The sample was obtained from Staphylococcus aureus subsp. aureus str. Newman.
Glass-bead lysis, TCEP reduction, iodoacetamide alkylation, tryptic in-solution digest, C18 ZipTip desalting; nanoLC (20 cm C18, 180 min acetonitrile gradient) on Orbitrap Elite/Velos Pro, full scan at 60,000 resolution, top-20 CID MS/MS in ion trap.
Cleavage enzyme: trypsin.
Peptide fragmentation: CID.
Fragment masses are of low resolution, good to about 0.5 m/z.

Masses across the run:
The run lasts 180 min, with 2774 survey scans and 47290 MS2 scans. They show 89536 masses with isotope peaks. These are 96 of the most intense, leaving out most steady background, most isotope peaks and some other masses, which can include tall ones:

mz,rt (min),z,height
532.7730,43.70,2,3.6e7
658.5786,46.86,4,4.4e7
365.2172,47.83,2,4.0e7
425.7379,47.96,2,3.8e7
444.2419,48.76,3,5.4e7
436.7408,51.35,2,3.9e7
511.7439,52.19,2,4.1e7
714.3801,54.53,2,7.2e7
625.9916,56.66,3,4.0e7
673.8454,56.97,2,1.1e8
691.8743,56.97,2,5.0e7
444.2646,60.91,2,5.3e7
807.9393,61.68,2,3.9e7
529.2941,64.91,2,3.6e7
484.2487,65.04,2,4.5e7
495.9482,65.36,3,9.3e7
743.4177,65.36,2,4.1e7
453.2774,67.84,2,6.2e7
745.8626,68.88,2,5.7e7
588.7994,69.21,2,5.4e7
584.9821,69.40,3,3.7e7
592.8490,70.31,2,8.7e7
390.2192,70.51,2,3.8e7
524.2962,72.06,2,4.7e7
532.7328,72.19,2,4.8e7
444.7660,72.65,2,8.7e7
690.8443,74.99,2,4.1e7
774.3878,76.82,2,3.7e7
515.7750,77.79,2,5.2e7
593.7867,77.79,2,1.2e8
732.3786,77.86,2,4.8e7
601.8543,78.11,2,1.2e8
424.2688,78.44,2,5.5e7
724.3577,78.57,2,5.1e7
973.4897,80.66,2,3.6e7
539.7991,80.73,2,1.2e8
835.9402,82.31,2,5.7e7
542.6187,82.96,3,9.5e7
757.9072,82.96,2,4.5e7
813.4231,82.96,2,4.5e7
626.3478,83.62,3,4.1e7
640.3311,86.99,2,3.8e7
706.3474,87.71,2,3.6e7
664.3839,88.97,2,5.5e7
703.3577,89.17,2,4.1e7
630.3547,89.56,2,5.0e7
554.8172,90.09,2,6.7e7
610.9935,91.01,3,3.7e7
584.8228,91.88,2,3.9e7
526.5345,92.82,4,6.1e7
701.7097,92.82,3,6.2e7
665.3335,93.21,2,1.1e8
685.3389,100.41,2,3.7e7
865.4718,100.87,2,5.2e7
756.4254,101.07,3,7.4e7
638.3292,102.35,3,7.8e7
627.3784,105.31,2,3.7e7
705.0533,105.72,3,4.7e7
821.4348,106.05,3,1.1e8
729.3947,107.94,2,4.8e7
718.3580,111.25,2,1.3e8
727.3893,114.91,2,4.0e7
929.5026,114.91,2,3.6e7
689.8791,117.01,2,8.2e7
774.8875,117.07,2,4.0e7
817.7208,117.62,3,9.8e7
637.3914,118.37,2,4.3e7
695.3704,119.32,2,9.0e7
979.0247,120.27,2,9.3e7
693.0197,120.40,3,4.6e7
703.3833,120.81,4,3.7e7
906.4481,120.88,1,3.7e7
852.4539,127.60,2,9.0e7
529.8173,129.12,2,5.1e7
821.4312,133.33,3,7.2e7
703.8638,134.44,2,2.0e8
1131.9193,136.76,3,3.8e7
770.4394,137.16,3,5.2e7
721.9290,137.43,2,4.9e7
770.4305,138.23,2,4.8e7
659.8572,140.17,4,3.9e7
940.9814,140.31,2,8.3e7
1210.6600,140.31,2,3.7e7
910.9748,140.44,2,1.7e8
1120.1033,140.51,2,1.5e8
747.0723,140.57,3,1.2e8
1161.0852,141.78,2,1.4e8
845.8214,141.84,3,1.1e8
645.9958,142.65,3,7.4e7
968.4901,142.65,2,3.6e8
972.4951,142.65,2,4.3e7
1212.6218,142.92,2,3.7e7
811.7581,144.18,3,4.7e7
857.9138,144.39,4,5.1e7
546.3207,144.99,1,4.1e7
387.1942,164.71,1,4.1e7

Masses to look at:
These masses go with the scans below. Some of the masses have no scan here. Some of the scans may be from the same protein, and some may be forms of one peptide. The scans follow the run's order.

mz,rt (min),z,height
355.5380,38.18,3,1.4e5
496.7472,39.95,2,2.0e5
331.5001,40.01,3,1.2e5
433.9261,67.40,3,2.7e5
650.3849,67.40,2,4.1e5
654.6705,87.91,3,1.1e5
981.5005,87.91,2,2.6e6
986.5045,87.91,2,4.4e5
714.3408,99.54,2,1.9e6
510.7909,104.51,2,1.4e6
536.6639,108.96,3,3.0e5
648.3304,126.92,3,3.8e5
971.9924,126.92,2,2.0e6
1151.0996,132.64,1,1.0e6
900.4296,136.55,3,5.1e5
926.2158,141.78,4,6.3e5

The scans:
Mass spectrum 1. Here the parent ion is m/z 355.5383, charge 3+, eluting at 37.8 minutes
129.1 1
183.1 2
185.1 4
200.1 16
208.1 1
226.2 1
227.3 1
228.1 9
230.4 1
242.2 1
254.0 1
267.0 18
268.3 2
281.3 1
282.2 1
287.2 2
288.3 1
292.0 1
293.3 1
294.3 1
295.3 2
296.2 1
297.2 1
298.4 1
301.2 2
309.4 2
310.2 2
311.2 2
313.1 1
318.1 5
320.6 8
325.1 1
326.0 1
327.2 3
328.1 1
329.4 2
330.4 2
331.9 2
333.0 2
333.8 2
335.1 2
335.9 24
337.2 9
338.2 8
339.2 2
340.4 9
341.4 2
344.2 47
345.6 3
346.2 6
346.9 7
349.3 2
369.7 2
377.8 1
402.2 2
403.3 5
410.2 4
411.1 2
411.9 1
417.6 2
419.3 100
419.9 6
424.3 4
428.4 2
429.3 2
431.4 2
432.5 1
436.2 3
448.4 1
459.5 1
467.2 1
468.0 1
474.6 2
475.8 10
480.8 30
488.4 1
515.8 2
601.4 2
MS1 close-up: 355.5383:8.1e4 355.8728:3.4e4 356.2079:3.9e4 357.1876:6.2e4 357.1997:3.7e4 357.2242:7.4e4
Leading candidate: NIVHIGHFK
Confidence: very high
From: Uncharacterized hydrolase SAV1398 (SAV1398, Q99U87)
Identified fragments: a(2)+ 200.1, b(2)+ 228.1, b(3)+ 327.2, y(6)++ 369.7, y(7)++ 419.3, y(8)++ 475.8

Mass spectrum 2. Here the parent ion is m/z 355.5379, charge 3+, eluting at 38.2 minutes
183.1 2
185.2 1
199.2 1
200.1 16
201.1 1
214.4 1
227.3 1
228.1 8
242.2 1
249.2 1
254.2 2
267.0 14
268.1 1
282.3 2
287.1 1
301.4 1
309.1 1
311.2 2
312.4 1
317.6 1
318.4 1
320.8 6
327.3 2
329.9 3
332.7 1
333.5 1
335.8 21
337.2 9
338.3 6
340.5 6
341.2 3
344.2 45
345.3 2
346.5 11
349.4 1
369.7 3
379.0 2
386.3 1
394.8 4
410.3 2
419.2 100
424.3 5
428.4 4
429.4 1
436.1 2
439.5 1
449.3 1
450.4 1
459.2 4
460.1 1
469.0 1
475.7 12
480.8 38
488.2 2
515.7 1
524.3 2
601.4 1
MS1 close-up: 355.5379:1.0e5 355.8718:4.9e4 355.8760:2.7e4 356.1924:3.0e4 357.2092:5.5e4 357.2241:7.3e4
Same precursor as scan 1 and at about the same time. Recurring here: that scan's b(2)+, y(6)++, y(7)++ and y(8)++.
Leading candidate: NIVHIGHFK
Confidence: very high
From: Uncharacterized hydrolase SAV1398 (SAV1398, Q99U87)
Identified fragments: a(2)+ 200.1, b(2)+ 228.1, y(6)++ 369.7, y(7)++ 419.2, y(8)++ 475.7, y(4)+ 488.2

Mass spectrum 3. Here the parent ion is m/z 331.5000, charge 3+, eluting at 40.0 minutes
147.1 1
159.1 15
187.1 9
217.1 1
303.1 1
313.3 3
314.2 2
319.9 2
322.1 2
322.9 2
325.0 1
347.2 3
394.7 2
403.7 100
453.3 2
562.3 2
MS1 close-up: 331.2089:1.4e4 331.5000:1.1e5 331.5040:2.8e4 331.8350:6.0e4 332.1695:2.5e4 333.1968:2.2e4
Leading candidate: SVIMDHYK
Confidence: very high
From: Nitrogen fixation protein NifU homolog (nifU, A0A0H3K7P3)
Identified fragments: a(2)+ 159.1, b(2)+ 187.1, y(5)++ 347.2, y(6)++ 403.7

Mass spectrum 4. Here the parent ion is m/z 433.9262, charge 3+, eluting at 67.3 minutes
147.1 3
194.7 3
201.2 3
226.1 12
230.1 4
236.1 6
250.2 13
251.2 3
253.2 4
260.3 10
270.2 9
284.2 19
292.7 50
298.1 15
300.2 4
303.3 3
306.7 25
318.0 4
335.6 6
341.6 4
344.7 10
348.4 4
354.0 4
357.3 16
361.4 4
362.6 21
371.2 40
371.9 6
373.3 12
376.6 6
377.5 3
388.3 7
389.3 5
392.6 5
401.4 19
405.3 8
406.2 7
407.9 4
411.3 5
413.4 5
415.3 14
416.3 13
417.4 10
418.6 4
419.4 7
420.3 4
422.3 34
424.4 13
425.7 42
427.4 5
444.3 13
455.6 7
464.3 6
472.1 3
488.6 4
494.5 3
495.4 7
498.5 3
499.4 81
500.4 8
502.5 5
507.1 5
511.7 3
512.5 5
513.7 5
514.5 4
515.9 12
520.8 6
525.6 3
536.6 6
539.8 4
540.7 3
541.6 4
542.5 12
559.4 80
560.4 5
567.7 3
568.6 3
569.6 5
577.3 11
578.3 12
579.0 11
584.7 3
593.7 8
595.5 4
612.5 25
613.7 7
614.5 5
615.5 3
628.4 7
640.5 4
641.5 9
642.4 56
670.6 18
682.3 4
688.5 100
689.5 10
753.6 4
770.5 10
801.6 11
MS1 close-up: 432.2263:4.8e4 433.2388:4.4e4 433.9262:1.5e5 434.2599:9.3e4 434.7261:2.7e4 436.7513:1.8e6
Leading candidate: LRTQIEDALIK
Confidence: very high
From: Uncharacterized hydrolase SAV1398 (SAV1398, Q99U87)
Identified fragments: y(1)+ 147.1, b(4)++ 250.2, y(2)+ 260.3, b(2)+ 270.2, b(5)++ 306.7, y(6)++ 344.7, b(3)+ or b(6)++ 371.2, y(3)+ 373.3, y(7)++ 401.4, y(4)+ 444.3, b(4)+ 499.4, b(4)+ M+1 500.4, y(9)++ 515.9, y(5)+ 559.4, y(5)+ M+1 560.4, b(10)++ 577.3, b(5)+ 612.5, y(6)+ 688.5, y(6)+ M+1 689.5, y(7)+ 801.6

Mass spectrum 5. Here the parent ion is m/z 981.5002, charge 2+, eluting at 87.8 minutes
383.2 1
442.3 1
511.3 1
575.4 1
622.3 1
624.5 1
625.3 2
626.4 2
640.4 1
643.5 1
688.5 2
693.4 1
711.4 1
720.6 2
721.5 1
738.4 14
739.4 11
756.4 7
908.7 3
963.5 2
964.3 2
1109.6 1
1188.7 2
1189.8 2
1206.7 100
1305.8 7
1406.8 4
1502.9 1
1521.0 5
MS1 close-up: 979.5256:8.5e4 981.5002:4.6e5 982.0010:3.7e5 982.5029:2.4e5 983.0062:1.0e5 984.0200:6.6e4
Leading candidate: AGEAINTVPSNGYLEGTIR
Confidence: very high
From: Uncharacterized hydrolase SAV1398 (SAV1398, Q99U87)
Identified fragments: b(5)+ 442.3, y(5)+ 575.4, y(6)+ 688.5, b(8)-H2O+ 738.4, b(8)+ 756.4, y(11)-H2O+ 1188.7, y(11)+ 1206.7, y(12)+ 1305.8, y(13)+ 1406.8, y(14)-H2O+ 1502.9, y(14)+ 1521.0

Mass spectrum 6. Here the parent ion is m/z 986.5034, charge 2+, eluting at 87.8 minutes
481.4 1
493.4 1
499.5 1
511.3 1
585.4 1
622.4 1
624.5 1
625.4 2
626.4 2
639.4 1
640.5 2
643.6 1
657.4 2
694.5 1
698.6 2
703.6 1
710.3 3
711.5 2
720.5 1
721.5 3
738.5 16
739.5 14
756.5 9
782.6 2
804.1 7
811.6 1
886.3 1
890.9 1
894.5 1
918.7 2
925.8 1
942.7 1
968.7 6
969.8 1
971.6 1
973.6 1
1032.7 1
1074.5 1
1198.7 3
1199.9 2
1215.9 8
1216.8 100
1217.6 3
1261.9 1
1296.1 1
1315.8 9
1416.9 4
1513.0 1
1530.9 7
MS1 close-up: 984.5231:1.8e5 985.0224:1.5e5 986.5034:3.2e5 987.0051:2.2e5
Against scan 5, this peptide measures about 10.01 Da heavier. The peaks in common include that scan's b(8)+. Shifted by that mass: scan 5's y(11)+ to 1216.8, y(12)+ to 1315.8, y(13)+ to 1416.9, y(14)+ to 1530.9.
Leading candidate: AGEAINTVPSNGYLEGTIR[+10.0083]
Confidence: high
From: Uncharacterized hydrolase SAV1398 (SAV1398, Q99U87)
Identified fragments: b(8)-H2O+ 738.5, b(8)+ 756.5, y(11)-H2O+ 1198.7, y(11)-H2O+ M+1 1199.9, y(11)+ 1216.8, y(12)+ 1315.8, y(13)+ 1416.9, y(14)+ 1530.9

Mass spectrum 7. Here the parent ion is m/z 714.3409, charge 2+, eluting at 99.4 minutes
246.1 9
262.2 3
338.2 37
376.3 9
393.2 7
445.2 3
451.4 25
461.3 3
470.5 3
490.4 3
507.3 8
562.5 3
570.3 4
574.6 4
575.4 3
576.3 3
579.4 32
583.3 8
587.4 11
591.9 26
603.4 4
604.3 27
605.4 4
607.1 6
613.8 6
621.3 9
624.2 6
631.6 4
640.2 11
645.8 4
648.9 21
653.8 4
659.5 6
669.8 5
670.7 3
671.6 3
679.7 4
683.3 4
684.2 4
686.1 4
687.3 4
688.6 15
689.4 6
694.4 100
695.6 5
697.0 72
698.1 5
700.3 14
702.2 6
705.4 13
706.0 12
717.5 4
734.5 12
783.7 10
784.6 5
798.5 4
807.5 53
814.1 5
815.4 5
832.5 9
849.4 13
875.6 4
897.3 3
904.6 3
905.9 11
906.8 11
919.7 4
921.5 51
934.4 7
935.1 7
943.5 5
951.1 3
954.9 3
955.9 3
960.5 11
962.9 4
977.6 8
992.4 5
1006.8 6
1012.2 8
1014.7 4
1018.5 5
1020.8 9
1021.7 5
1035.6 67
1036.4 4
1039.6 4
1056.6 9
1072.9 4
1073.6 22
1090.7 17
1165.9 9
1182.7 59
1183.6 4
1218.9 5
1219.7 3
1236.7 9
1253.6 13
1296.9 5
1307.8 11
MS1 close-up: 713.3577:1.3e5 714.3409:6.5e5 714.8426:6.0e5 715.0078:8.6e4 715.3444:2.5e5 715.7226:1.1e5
Leading candidate: MNFNNLDQLYR
Confidence: very high
From: Nitrogen fixation protein NifU homolog (nifU, A0A0H3K7P3)
Identified fragments: b(2)+ 246.1, y(2)+ 338.2, b(3)-NH3+ 376.3, b(3)+ 393.2, y(3)+ 451.4, y(7)++ 461.3, b(4)-NH3+ 490.4, b(4)+ 507.3, y(4)+ 579.4, y(9)++ 591.9, b(5)-H2O+ 603.4, b(5)-NH3+ 604.3, b(5)-NH3+ M+1 605.4, b(5)+ 621.3, y(10)++ 648.9, y(5)+ 694.4, prec-H2O++ 705.4, b(6)-NH3+ 717.5, b(6)+ 734.5, y(6)+ 807.5, b(7)-NH3+ 832.5, b(7)+ 849.4, y(7)-NH3+ 904.6, y(7)+ 921.5, b(8)-NH3+ 960.5, b(8)+ 977.6, y(8)+ 1035.6, b(9)-NH3+ 1073.6, b(9)+ 1090.7, y(9)+ 1182.7, y(9)+ M+1 1183.6, b(10)-NH3+ 1236.7, b(10)+ 1253.6

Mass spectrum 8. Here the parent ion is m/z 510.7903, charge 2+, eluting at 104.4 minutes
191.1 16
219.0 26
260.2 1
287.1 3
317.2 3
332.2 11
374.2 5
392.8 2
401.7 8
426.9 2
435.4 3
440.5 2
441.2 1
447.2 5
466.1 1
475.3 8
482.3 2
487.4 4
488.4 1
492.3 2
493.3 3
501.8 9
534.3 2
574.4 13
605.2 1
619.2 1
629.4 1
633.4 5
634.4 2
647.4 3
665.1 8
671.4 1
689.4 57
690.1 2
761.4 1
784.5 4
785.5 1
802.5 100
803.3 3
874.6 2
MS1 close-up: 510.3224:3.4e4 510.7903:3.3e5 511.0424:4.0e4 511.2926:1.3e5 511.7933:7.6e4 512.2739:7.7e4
Leading candidate: AFLDSLNIK
Confidence: very high
From: Uncharacterized hydrolase SAV1398 (SAV1398, Q99U87)
Identified fragments: a(2)+ 191.1, b(2)+ 219.0, y(2)+ 260.2, b(3)+ 332.2, y(3)+ 374.2, y(7)++ 401.7, b(4)+ 447.2, y(8)++ 475.3, y(4)+ 487.4, y(4)+ M+1 488.4, prec-H2O++ 501.8, b(5)+ 534.3, y(5)+ 574.4, b(6)+ 647.4, y(6)+ 689.4, b(7)+ 761.4, y(7)-H2O+ 784.5, y(7)+ 802.5, b(8)+ 874.6

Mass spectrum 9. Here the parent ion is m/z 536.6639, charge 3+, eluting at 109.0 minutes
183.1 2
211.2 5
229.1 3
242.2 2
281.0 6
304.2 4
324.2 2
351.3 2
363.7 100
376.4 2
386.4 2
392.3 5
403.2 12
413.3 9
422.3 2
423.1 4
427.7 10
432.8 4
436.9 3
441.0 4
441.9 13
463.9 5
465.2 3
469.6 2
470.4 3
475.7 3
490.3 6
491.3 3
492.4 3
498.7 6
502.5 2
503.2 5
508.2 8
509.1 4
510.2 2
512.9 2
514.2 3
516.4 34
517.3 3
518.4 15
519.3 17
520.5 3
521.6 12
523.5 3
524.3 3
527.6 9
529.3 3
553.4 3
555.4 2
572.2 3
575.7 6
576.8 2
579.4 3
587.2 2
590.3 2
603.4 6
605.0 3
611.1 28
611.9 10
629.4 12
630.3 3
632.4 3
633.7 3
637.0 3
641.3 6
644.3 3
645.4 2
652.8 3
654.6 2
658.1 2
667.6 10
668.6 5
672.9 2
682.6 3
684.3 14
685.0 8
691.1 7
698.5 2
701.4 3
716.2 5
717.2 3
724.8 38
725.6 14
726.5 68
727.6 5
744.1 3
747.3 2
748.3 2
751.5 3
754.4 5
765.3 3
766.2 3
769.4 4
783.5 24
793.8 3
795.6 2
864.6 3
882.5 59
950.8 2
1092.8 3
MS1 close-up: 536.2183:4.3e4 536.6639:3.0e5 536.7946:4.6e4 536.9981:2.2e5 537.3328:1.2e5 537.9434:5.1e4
Leading candidate: LKLAEVEVPIIVER
Confidence: very high
From: Lipid II isoglutaminyl synthase (glutamine-hydrolyzing) subunit MurT (murT, A0A0H3KHJ5)
Identified fragments: b(2)+ 242.2, y(2)+ 304.2, y(6)++ 363.7, y(3)+ 403.2, y(7)++ 413.3, b(8)++ 441.9, b(9)++ 490.3, y(4)+ 516.4, y(4)+ M+1 517.3, y(9)-H2O++ 518.4, y(9)++ 527.6, b(5)+ 555.4, b(11)++ 603.4, y(5)+ 629.4, y(5)+ M+1 630.3, y(12)++ 684.3, y(6)+ 726.5, y(6)+ M+1 727.6, b(7)+ 783.5, b(8)+ 882.5

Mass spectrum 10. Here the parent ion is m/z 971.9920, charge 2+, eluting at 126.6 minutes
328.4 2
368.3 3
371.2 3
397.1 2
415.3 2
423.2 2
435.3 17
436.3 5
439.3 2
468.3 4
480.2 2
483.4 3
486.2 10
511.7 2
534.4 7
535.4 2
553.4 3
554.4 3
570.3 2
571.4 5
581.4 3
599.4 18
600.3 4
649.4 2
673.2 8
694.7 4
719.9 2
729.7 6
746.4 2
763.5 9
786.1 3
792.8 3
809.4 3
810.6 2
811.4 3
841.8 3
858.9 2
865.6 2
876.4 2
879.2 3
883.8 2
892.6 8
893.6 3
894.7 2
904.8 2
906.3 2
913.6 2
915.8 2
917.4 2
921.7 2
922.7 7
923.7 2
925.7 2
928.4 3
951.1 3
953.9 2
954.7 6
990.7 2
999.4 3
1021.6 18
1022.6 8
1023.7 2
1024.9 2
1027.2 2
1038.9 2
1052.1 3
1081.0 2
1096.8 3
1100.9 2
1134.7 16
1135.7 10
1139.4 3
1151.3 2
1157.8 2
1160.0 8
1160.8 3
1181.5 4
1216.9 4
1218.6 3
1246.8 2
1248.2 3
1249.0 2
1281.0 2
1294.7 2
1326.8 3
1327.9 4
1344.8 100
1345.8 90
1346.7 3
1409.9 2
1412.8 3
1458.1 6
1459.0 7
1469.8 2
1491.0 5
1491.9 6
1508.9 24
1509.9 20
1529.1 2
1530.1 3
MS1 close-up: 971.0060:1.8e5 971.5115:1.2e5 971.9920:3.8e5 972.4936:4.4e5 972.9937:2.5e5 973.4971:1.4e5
Leading candidate: ADIDALPILEENDVPYR
Confidence: very high
From: Uncharacterized hydrolase SAV1398 (SAV1398, Q99U87)
Identified fragments: b(4)+ 415.3, y(3)+ 435.3, y(3)+ M+1 436.3, b(5)-H2O+ 468.3, b(5)+ 486.2, y(4)+ 534.4, y(4)+ M+1 535.4, a(6)+ 571.4, b(6)-H2O+ 581.4, b(6)+ 599.4, b(6)+ M+1 600.3, y(5)+ 649.4, y(6)+ 763.5, y(15)++ 879.2, y(7)+ 892.6, y(7)+ M+1 893.6, b(9)+ 922.7, b(9)+ M+1 923.7, y(8)+ 1021.6, y(8)+ M+1 1022.6, y(9)+ 1134.7, y(9)+ M+1 1135.7, b(12)+ 1294.7, y(11)-H2O+ 1326.8, y(11)+ 1344.8, y(11)+ M+1 1345.8, b(13)+ 1409.9, b(14)+ 1508.9, b(14)+ M+1 1509.9

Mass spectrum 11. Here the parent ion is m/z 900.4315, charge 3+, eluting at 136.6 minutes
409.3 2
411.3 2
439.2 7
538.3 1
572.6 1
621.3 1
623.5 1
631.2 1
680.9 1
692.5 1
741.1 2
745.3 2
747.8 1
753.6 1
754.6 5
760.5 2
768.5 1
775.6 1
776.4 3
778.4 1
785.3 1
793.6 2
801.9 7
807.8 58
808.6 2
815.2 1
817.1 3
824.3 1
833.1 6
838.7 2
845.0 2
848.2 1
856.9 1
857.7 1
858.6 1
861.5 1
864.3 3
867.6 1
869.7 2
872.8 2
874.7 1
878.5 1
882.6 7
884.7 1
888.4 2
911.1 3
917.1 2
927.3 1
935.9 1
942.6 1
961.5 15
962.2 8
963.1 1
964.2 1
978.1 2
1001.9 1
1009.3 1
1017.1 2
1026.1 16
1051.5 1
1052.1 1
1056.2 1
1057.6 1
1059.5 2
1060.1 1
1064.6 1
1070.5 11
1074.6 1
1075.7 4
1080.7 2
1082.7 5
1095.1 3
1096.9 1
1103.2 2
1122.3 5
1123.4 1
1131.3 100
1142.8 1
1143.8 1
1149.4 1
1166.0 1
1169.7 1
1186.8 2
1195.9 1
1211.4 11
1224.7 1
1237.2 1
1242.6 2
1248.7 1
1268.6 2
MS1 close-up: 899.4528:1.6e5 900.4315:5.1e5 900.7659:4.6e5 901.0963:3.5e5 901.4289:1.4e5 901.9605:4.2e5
Leading candidate: YDC[+57.0215]PLETGVIAYLEGNGSHTIAYR
Confidence: very high
From: Uncharacterized hydrolase SAV1398 (SAV1398, Q99U87)
Identified fragments: b(3)+ 439.2, y(21)+++ 754.6, y(14)++ 776.4, y(22)+++ 807.8, y(16)++ 882.6, y(17)++ 911.1, y(18)++ or b(18)-H2O++ 961.5, y(19)-H2O++ 1017.1, y(19)++ 1026.1, y(10)+ 1075.7, y(20)++ 1082.7, y(21)-H2O++ 1122.3, y(21)++ 1131.3, y(22)++ 1211.4

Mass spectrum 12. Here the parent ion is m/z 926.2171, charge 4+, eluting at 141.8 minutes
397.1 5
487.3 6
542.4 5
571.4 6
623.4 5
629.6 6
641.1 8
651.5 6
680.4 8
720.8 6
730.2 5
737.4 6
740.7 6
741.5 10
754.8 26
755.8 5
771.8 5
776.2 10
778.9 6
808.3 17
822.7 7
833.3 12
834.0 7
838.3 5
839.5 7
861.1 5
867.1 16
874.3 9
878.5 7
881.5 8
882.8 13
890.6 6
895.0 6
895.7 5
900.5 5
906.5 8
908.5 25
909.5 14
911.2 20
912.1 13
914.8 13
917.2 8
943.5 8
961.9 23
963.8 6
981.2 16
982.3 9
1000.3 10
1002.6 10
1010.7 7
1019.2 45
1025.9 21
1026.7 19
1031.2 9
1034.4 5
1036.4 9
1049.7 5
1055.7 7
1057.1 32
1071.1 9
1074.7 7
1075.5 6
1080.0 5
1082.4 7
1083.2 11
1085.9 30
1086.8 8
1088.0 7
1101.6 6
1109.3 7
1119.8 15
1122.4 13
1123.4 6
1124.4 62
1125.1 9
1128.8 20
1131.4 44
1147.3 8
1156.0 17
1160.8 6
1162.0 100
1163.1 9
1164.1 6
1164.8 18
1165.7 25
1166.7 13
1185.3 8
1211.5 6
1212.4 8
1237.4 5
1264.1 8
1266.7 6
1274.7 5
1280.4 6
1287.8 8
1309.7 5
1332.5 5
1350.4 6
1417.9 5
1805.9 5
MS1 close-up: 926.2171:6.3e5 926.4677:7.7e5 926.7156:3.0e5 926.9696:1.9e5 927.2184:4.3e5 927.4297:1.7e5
Leading candidate: AFLDSLNIKYDC[+57.0215]PLETGVIAYLEGNGSHTIAYR selected as M+1
Confidence: high
Runners-up: AFLDSLNIKYDC[+57.0215]PLETGVIAYLEGN[+0.9840]GSHTIAYR (very low)
From: Uncharacterized hydrolase SAV1398 (SAV1398, Q99U87)
Identified fragments, taking the likeliest candidate: y(5)+ 623.4, b(11)++ 641.1, y(21)+++ 754.8, b(8)+ or y(16)-NH3++ 874.3, y(16)++ 882.8, b(15)++ 890.6, y(17)++ 911.2, y(25)+++ 943.5, y(18)++ 961.9, y(26)+++ 981.2, b(9)+ 1002.6, b(18)++ 1019.2, y(19)++ 1025.9, y(29)+++ 1085.9, y(21)++ 1131.4, y(31)+++ 1162.0, b(10)+ 1165.7, b(10)+ M+1 1166.7, y(24)++ 1350.4

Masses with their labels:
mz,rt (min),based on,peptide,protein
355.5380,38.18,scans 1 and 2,NIVHIGHFK,SAV1398
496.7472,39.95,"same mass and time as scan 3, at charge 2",SVIMDHYK,nifU
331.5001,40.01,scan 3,SVIMDHYK,nifU
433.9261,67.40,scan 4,LRTQIEDALIK,SAV1398
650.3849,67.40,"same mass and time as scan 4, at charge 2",LRTQIEDALIK,SAV1398
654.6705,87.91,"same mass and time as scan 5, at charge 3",AGEAINTVPSNGYLEGTIR,SAV1398
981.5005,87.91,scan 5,AGEAINTVPSNGYLEGTIR,SAV1398
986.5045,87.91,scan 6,AGEAINTVPSNGYLEGTIR[+10.0083],SAV1398
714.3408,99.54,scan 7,MNFNNLDQLYR,nifU
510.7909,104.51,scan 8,AFLDSLNIK,SAV1398
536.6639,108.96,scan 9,LKLAEVEVPIIVER,murT
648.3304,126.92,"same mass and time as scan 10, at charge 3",ADIDALPILEENDVPYR,SAV1398
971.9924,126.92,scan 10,ADIDALPILEENDVPYR,SAV1398
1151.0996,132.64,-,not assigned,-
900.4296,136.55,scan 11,YDC[+57.0215]PLETGVIAYLEGNGSHTIAYR,SAV1398
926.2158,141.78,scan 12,AFLDSLNIKYDC[+57.0215]PLETGVIAYLEGNGSHTIAYR selected as M+1,SAV1398

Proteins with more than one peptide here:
- Scans 1, 2, 4, 5, 6, 8, 10, 11 and 12: 7 peptides of Uncharacterized hydrolase SAV1398 (SAV1398, Q99U87). These scans cover residues 33-82, 225-252 and 298-308 of its 383 residues.
- Scans 3 and 7: 2 peptides of Nitrogen fixation protein NifU homolog (nifU, A0A0H3K7P3). These scans cover residues 1-19 of its 154 residues.